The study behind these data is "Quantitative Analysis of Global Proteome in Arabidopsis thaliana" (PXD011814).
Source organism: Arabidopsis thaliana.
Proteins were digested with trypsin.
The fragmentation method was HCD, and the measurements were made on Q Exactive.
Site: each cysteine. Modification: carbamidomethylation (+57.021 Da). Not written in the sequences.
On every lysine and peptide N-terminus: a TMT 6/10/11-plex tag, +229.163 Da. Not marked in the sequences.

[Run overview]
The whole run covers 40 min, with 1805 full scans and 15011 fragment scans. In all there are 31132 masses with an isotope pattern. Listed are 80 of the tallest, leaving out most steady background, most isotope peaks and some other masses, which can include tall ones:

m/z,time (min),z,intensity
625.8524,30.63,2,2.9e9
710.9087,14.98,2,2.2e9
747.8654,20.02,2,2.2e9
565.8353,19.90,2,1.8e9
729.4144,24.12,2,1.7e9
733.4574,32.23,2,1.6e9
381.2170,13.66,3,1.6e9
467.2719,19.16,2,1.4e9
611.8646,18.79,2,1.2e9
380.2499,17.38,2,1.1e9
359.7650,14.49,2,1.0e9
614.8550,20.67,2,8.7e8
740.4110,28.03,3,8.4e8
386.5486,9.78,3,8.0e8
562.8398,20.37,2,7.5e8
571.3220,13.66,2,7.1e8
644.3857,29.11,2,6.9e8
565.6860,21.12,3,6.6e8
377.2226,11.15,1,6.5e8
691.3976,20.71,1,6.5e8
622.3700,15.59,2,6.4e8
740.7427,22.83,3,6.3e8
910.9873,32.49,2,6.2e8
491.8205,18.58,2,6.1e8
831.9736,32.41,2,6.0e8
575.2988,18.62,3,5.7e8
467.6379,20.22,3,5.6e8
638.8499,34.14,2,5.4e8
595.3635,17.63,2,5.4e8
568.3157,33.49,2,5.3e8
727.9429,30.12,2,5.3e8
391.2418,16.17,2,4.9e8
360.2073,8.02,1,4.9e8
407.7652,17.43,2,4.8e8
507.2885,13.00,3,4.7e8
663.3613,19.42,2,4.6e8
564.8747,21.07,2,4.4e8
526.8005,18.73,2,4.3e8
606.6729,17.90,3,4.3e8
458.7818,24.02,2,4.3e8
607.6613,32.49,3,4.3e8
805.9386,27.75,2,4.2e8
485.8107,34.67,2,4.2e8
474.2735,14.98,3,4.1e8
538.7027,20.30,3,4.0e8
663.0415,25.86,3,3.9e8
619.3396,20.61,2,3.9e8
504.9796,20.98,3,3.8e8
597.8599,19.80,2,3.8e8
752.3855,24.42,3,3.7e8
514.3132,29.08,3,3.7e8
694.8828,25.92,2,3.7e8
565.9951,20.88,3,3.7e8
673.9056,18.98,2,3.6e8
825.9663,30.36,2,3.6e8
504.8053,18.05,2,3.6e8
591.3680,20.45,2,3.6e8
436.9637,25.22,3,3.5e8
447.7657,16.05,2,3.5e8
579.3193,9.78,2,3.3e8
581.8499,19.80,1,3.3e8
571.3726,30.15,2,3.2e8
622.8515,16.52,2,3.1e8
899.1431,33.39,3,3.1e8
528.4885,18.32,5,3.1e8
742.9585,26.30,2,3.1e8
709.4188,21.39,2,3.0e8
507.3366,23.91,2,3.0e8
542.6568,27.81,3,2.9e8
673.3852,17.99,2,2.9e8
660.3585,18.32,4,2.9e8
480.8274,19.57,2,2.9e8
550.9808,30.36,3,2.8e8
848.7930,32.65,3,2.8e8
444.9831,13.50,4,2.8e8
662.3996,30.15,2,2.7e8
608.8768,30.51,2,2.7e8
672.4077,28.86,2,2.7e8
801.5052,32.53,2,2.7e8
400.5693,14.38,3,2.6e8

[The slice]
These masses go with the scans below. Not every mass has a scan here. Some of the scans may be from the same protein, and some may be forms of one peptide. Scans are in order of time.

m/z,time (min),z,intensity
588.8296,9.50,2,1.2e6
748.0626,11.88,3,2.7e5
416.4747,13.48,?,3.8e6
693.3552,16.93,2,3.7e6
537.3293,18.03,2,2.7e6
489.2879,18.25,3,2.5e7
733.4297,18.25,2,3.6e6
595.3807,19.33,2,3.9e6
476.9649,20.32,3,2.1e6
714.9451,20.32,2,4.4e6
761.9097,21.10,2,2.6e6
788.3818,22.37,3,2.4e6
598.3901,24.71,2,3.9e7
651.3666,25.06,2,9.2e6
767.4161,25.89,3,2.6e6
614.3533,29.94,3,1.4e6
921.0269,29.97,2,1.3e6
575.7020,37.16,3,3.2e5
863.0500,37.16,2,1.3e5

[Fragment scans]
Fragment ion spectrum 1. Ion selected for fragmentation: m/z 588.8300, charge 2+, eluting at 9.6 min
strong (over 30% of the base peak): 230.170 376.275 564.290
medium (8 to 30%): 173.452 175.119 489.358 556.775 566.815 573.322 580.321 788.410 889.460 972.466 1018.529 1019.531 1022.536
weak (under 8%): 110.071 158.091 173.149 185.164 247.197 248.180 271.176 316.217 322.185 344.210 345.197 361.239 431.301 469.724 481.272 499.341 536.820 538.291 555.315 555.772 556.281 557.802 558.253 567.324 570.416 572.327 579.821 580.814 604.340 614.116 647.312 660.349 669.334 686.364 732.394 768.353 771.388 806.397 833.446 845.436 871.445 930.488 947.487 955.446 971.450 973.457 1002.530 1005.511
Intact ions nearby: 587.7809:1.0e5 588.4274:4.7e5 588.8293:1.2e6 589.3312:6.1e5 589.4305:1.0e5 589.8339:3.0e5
Suggested sequence: NTQSQTIR - secure
Peak identities: {"158.091": "y1-NH3", "175.119": "y1", "230.170": "tag ion", "271.176": "y2-NH3", "316.217": "a1", "344.210": "b1", "555.315": "b3-H2O", "573.322": "b3", "579.821": "parent-H2O++", "580.321": "parent-NH3++", "604.340": "y5", "660.349": "b4", "732.394": "y6", "771.388": "b5-NH3", "788.410": "b5", "833.446": "y7", "871.445": "b6-H2O", "889.460": "b6", "1002.530": "b7"}

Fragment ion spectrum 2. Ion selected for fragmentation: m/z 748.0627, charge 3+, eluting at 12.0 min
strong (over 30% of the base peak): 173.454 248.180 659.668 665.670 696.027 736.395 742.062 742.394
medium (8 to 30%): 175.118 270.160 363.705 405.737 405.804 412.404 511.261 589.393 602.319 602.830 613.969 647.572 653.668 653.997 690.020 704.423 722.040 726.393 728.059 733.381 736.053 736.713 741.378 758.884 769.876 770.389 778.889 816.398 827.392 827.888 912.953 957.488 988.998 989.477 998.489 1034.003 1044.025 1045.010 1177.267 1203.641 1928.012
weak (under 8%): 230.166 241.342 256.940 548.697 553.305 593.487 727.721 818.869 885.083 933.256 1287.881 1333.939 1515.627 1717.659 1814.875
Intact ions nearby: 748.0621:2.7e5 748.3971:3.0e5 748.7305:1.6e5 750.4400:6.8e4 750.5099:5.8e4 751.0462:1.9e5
Suggested sequence: none found

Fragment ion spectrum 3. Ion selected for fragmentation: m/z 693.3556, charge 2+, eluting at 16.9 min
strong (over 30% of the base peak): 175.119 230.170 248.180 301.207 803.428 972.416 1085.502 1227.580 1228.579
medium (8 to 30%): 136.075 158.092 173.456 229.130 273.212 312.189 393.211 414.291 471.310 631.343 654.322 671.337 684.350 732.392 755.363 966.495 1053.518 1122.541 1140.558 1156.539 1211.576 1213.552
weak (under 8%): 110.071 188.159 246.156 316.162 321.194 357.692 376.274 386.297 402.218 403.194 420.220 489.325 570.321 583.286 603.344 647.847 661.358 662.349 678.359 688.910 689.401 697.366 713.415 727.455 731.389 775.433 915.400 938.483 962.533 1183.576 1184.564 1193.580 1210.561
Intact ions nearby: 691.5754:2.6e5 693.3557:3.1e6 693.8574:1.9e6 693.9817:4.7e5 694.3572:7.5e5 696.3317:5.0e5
Suggested sequence: ALGCTAYSSAR - secure
Peak identities: {"136.075": "immonium Y", "158.092": "y1-NH3", "175.119": "y1", "229.130": "y2-NH3", "230.170": "tag ion", "246.156": "y2", "273.212": "a1", "301.207": "b1", "316.162": "y3-NH3", "386.297": "a2", "403.194": "y4-NH3", "414.291": "b2", "420.220": "y4", "471.310": "b3", "583.286": "y5", "603.344": "a4", "631.343": "b4", "654.322": "y6", "684.350": "parent-H2O++", "732.392": "b5", "755.363": "y7", "775.433": "a6", "803.428": "b6", "915.400": "y8", "966.495": "b7", "972.416": "y9", "1053.518": "b8", "1085.502": "y10", "1122.541": "b9-H2O", "1140.558": "b9", "1193.580": "b10-H2O", "1211.576": "b10"}

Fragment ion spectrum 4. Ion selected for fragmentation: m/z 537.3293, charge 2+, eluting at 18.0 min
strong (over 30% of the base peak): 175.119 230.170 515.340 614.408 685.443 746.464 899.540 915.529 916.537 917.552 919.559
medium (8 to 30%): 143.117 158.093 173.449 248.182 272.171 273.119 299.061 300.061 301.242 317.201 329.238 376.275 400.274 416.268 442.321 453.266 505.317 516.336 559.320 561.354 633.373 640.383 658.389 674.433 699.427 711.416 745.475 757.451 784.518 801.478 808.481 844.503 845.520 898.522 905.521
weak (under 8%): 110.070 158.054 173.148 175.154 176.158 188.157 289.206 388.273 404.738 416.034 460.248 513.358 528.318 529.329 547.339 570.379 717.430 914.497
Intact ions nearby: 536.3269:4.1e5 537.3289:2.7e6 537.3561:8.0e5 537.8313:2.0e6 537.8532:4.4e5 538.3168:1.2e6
Suggested sequence: SVVVAVDR - secure
Peak identities: {"158.093": "y1-NH3", "175.119": "y1", "230.170": "tag ion", "273.119": "y2-NH3", "289.206": "a1", "317.201": "b1", "388.273": "a2", "416.268": "b2", "460.248": "y4", "515.340": "b3", "528.318": "parent-H2O++", "559.320": "y5", "614.408": "b4", "640.383": "y6-H2O", "658.389": "y6", "685.443": "b5", "757.451": "y7", "784.518": "b6", "899.540": "b7"}

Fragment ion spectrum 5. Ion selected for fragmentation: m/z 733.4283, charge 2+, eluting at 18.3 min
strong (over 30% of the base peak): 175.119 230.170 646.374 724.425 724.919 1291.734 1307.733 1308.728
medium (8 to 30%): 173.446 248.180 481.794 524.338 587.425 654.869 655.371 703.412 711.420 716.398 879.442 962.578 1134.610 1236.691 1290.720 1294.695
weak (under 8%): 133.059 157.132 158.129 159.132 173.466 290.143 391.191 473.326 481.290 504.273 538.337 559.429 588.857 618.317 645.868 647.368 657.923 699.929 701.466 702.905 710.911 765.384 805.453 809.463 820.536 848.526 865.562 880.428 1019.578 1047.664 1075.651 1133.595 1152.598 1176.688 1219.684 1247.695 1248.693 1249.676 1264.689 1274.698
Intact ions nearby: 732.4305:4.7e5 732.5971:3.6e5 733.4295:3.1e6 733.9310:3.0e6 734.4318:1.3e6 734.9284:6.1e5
Suggested sequence: KNFNITDR - secure
Peak identities: {"175.119": "y1", "230.170": "tag ion", "290.143": "y2", "391.191": "y3", "481.794": "b4++", "504.273": "y4", "538.337": "b5++", "559.429": "a1", "587.425": "b1", "588.857": "b6++", "618.317": "y5", "646.374": "b7++", "701.466": "b2", "724.425": "parent-H2O++", "724.919": "parent-NH3++", "765.384": "y6", "820.536": "a3", "848.526": "b3", "879.442": "y7", "962.578": "b4", "1047.664": "a5", "1075.651": "b5", "1176.688": "b6", "1274.698": "b7-NH3", "1291.734": "b7"}

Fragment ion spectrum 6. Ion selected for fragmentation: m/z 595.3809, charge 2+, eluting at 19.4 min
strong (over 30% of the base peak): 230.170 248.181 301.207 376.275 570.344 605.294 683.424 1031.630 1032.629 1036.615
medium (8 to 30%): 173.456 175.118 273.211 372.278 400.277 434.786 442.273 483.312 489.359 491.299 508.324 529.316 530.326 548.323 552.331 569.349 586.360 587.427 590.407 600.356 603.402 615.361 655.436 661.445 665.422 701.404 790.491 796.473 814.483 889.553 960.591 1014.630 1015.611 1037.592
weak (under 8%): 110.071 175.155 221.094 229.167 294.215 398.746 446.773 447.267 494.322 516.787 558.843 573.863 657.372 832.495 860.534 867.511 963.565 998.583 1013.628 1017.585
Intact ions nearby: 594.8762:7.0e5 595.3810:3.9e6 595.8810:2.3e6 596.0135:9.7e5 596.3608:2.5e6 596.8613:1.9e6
Suggested sequence: AVEATLK - secure
Peak identities: {"230.170": "tag ion", "273.211": "a1", "301.207": "b1", "372.278": "a2", "376.275": "y1", "400.277": "b2", "489.359": "y2", "529.316": "b3", "590.407": "y3", "600.356": "b4", "661.445": "y4", "701.404": "b5", "790.491": "y5", "796.473": "b6-H2O", "814.483": "b6", "889.553": "y6"}

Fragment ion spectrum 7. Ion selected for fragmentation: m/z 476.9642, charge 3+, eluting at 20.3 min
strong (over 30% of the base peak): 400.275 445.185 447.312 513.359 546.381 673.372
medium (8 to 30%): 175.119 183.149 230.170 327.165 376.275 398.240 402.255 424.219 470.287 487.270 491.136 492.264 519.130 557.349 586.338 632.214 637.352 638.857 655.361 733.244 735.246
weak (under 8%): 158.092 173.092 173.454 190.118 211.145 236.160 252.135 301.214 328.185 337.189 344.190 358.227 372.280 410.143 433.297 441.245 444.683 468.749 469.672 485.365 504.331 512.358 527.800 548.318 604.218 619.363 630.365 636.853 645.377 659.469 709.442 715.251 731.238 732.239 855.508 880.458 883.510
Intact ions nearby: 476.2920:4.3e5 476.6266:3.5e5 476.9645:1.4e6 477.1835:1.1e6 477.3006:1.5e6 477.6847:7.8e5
Suggested sequence: QEVSPIVAK - secure
Peak identities: {"230.170": "tag ion", "358.227": "b1", "376.275": "y1", "447.312": "y2", "487.270": "b2", "546.381": "y3", "586.338": "b3", "645.377": "a4", "655.361": "b4-H2O", "659.469": "y4", "673.372": "b4", "855.508": "a6", "883.510": "b6"}

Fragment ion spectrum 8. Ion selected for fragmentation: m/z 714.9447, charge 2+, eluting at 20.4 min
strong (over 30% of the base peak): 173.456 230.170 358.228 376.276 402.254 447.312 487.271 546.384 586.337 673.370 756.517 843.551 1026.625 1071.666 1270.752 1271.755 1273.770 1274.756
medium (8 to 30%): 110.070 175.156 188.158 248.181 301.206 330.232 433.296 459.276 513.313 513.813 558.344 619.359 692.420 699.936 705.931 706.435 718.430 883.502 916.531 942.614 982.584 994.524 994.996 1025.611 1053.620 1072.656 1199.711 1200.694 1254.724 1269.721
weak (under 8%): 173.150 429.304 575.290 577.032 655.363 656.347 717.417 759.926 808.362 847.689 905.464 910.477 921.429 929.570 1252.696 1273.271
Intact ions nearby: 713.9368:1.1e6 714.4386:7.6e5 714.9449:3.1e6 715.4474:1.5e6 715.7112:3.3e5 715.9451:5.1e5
Same neutral mass as scan 7, at another charge and at about the same time. The peaks in common include scan 7's b1, b2, b3, b4, b6, y1, y2 and y3.
Suggested sequence: QEVSPIVAK - secure
Peak identities: {"230.170": "tag ion", "330.232": "y4++", "358.228": "b1", "376.276": "y1", "429.304": "y2-H2O", "447.312": "y2", "459.276": "a2", "487.271": "b2", "546.384": "y3", "558.344": "a3", "586.337": "b3", "655.363": "b4-H2O", "656.347": "b4-NH3", "673.370": "b4", "705.931": "parent-H2O++", "706.435": "parent-NH3++", "756.517": "y5", "843.551": "y6", "883.502": "b6", "942.614": "y7", "982.584": "b7", "1025.611": "a8", "1053.620": "b8", "1071.666": "y8"}

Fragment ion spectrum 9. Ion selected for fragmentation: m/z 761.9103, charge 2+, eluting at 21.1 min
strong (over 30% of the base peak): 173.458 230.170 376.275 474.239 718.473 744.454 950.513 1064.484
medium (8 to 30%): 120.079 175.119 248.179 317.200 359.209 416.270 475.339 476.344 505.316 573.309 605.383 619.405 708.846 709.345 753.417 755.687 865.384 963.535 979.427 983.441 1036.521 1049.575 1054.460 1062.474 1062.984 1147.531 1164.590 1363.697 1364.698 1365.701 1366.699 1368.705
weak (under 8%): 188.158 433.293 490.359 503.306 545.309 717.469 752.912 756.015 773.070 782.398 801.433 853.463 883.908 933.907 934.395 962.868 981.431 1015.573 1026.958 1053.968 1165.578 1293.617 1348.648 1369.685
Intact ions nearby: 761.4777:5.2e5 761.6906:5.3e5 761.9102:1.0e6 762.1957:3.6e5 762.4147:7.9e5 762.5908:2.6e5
Suggested sequence: EDVPSNFEK - secure
Peak identities: {"120.079": "immonium F", "230.170": "tag ion", "359.209": "b1", "376.275": "y1", "474.239": "b2", "505.316": "y2", "545.309": "a3", "573.309": "b3", "752.912": "parent-H2O++", "753.417": "parent-H2O++ isotope", "853.463": "y5", "950.513": "y6", "1049.575": "y7", "1147.531": "b8", "1164.590": "y8"}

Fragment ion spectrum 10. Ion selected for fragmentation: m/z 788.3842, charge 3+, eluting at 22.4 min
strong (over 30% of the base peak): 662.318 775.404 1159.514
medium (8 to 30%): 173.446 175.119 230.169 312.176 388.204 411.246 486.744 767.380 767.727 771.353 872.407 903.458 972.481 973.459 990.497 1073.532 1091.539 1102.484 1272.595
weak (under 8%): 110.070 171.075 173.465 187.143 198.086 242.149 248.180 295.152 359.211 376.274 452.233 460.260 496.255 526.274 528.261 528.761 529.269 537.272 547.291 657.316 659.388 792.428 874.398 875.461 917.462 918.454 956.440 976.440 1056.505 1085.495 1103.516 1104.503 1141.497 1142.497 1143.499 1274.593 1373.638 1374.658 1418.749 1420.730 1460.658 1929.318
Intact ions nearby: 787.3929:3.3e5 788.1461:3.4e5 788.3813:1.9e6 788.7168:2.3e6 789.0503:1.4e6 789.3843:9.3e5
Suggested sequence: ETSDLQSTLGETTNMDVHR - secure
Peak identities: {"110.070": "immonium H", "175.119": "y1", "230.169": "tag ion", "242.149": "int(LQ)", "295.152": "y2-NH3", "312.176": "y2", "359.211": "b1", "411.246": "y3", "460.260": "b2", "526.274": "y4", "547.291": "b3", "657.316": "y5", "662.318": "b4", "771.353": "y6", "775.404": "b5", "872.407": "y7", "875.461": "a6", "903.458": "b6", "956.440": "y8-NH3", "972.481": "b7-H2O", "973.459": "y8", "990.497": "b7", "1073.532": "b8-H2O", "1091.539": "b8", "1102.484": "y9", "1141.497": "y10-H2O", "1142.497": "y10-NH3", "1143.499": "y10-NH3 isotope", "1159.514": "y10", "1272.595": "y11", "1373.638": "y12", "1460.658": "y13"}

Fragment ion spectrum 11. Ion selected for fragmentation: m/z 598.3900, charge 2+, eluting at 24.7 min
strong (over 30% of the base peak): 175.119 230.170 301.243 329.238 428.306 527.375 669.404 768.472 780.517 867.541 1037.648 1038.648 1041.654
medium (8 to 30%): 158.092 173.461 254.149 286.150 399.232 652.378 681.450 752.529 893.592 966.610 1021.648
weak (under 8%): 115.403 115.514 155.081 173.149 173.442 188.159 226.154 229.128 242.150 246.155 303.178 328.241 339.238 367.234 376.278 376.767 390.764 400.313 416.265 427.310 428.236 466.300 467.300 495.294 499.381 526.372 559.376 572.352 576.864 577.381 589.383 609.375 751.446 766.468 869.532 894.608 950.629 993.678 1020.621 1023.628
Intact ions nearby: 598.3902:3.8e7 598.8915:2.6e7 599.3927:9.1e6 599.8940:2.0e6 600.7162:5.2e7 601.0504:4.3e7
Suggested sequence: VVVPGVIGAR - secure
Peak identities: {"155.081": "int(PG)", "158.092": "y1-NH3", "175.119": "y1", "229.128": "y2-NH3", "230.170": "tag ion", "242.150": "int(IGA)", "246.155": "y2", "254.149": "int(VPG)", "286.150": "y3-NH3", "301.243": "a1", "303.178": "y3", "329.238": "b1", "367.234": "int(PGVI)", "399.232": "y4-NH3", "400.313": "a2", "416.265": "y4", "428.306": "b2", "495.294": "int(PGVIGA)", "499.381": "a3", "527.375": "b3", "572.352": "y6", "589.383": "parent-H2O++", "652.378": "y7-NH3", "669.404": "y7", "681.450": "b5", "751.446": "y8-NH3", "768.472": "y8", "780.517": "b6", "867.541": "y9", "893.592": "b7", "950.629": "b8"}

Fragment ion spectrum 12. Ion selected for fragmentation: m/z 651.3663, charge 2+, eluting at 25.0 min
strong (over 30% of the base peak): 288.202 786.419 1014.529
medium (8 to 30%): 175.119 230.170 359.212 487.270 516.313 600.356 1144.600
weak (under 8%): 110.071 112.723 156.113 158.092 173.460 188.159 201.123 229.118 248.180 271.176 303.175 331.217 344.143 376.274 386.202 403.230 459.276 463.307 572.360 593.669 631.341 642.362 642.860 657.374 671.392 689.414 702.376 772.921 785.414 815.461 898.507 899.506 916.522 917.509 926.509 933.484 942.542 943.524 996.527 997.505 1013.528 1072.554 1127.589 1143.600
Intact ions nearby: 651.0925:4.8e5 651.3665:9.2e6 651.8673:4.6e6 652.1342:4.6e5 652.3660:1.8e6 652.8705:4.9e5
Suggested sequence: EQLADLDLR - secure
Peak identities: {"158.092": "y1-NH3", "175.119": "y1", "201.123": "int(DL-CO)", "229.118": "int(DL)", "230.170": "tag ion", "271.176": "y2-NH3", "288.202": "y2", "331.217": "a1", "344.143": "int(DLD)", "359.212": "b1", "386.202": "y3-NH3", "403.230": "y3", "459.276": "a2", "487.270": "b2", "516.313": "y4", "572.360": "a3", "600.356": "b3", "631.341": "y5", "642.362": "parent-H2O++", "642.860": "parent-H2O++ isotope", "671.392": "b4", "702.376": "y6", "786.419": "b5", "815.461": "y7", "899.506": "b6", "943.524": "y8", "996.527": "b7-H2O", "997.505": "b7-NH3", "1014.529": "b7"}

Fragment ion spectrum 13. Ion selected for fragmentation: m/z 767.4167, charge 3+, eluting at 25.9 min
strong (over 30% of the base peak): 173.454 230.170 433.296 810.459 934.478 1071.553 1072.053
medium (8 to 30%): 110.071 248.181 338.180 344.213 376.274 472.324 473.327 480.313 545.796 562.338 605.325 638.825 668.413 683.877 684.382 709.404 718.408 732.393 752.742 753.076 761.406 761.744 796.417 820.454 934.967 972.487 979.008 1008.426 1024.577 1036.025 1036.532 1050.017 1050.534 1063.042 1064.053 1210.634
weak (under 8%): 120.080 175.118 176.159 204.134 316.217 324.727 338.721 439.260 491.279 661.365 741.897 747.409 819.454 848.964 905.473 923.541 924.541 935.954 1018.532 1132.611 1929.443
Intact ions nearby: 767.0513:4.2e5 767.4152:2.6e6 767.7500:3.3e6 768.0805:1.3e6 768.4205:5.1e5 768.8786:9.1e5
Suggested sequence: NFNITDRGETITFEGK - secure
Peak identities: {"120.080": "immonium F", "230.170": "tag ion", "316.217": "a1", "344.213": "b1", "376.274": "y1", "433.296": "y2", "491.279": "b2", "545.796": "b7++", "562.338": "y3", "605.325": "b3", "638.825": "b9++", "683.877": "y10++", "684.382": "y10++ isotope", "709.404": "y4", "718.408": "b4", "732.393": "y11-H2O++", "761.406": "parent-H2O+++", "761.744": "parent-NH3+++", "796.417": "b12++", "810.459": "y5", "819.454": "b5", "905.473": "y14++", "923.541": "y6", "924.541": "y6 isotope", "934.478": "b6", "979.008": "y15++", "1024.577": "y7", "1210.634": "y9"}

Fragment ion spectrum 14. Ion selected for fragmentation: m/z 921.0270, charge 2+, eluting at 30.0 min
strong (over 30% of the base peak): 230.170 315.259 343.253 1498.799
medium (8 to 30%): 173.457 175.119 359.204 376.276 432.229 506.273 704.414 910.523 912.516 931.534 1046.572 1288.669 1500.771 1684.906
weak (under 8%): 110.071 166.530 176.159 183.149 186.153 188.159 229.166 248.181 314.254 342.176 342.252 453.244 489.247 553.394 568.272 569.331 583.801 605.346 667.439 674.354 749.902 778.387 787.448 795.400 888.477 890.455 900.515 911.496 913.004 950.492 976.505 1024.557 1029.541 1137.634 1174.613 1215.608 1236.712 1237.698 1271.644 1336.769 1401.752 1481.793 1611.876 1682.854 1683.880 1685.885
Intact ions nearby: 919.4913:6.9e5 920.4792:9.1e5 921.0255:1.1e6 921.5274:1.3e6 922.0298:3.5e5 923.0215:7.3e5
Suggested sequence: IPINQDNIVVFPSR - secure
Peak identities: {"175.119": "y1", "230.170": "tag ion", "315.259": "a1", "342.176": "y3-NH3", "343.253": "b1", "359.204": "y3", "453.244": "int(PINQ)", "489.247": "y4-NH3", "506.273": "y4", "553.394": "b3", "568.272": "int(PINQD)", "605.346": "y5", "667.439": "b4", "704.414": "y6", "749.902": "y13++", "910.523": "b6", "912.516": "parent-NH3++", "931.534": "y8", "1024.557": "b7", "1029.541": "y9-NH3", "1046.572": "y9", "1137.634": "b8", "1174.613": "y10", "1236.712": "b9", "1271.644": "y11-NH3", "1288.669": "y11", "1401.752": "y12", "1481.793": "y13-NH3", "1498.799": "y13"}

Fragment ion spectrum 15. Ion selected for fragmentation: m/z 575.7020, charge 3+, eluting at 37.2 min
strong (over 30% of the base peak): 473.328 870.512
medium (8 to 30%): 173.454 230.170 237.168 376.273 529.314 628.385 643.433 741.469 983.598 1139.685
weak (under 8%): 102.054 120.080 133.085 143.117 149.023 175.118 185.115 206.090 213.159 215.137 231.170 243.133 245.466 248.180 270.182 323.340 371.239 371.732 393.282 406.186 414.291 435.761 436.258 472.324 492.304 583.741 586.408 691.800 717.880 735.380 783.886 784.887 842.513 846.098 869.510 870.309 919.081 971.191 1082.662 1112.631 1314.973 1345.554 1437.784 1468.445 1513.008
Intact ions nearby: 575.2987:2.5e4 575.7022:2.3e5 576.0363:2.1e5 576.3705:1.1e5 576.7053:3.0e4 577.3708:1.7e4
Suggested sequence: LADVLELVGIPK - secure
Peak identities: {"102.054": "immonium E", "213.159": "int(VL)", "215.137": "int(LE-CO)", "230.170": "tag ion", "237.168": "y2++", "243.133": "int(LE)", "270.182": "int(LVG)", "376.273": "y1", "414.291": "b2", "473.328": "y2", "529.314": "b3", "586.408": "y3", "628.385": "b4", "643.433": "y4", "741.469": "b5", "842.513": "a6", "870.512": "b6", "983.598": "b7", "1082.662": "b8", "1139.685": "b9"}

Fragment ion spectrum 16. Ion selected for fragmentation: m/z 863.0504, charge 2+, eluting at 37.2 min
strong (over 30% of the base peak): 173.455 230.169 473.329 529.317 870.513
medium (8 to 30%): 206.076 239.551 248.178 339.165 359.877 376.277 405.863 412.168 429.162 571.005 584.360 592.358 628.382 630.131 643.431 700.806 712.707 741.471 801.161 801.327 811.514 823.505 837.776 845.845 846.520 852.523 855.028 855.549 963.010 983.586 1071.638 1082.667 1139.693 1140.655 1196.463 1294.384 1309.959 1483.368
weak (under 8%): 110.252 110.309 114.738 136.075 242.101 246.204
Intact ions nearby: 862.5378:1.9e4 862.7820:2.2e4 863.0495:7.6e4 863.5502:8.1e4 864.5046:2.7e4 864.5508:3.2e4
Same neutral mass as scan 15, in a different charge state and at about the same time. The peaks in common include that scan's b5, b6, b7, b8, b9, y1, y2 and y4.
Suggested sequence: LADVLELVGIPK - secure
Peak identities: {"230.169": "tag ion", "376.277": "y1", "473.329": "y2", "529.317": "b3", "628.382": "b4", "643.431": "y4", "741.471": "b5", "870.513": "b6", "983.586": "b7", "1082.667": "b8", "1139.693": "b9"}

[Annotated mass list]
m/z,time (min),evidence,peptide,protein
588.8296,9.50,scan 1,NTQSQTIR,BIG5
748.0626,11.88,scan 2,unknown,-
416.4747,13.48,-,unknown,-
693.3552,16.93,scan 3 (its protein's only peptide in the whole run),ALGCTAYSSAR,XTH32 (rests on one peptide)
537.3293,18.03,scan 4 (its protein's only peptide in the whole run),SVVVAVDR,Small ribosomal subunit protein uS17c (A0A654EH23) (rests on one peptide)
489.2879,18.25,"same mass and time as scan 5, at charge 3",KNFNITDR,CCB1
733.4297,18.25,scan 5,KNFNITDR,CCB1
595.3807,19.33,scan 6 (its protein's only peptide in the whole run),AVEATLK,FUC95A (rests on one peptide)
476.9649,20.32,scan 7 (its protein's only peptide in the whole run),QEVSPIVAK,TRN1 (rests on one peptide)
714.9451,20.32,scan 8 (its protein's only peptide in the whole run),QEVSPIVAK,TRN1 (rests on one peptide)
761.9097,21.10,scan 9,EDVPSNFEK,BIG5
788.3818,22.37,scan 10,ETSDLQSTLGETTNMDVHR,BIG5
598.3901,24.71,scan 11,VVVPGVIGAR,SOX
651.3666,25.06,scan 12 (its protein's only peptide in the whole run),EQLADLDLR,rpoC1 (rests on one peptide)
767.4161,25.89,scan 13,NFNITDRGETITFEGK,CCB1
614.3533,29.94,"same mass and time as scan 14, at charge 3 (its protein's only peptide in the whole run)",IPINQDNIVVFPSR,MMT1 (rests on one peptide)
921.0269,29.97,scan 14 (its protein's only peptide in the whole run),IPINQDNIVVFPSR,MMT1 (rests on one peptide)
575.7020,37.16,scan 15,LADVLELVGIPK,SOX
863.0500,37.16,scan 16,LADVLELVGIPK,SOX

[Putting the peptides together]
- Scans 1, 9 and 10: 3 peptides of Brefeldin A-inhibited guanine nucleotide-exchange protein 5 (BIG5, F4IXW2). These scans cover residues 567-575, 1099-1106 and 1657-1675 of its 1739 residues.
- Scans 5 and 13: 2 peptides of Protein COFACTOR ASSEMBLY OF COMPLEX C SUBUNIT B CCB1, chloroplastic (CCB1, Q9LSE4). These scans cover residues 141-157 of its 267 residues.
- Scans 11, 15 and 16: 2 peptides of Sulfite oxidase (SOX, Q9S850). These scans cover residues 132-143 and 208-217 of its 393 residues.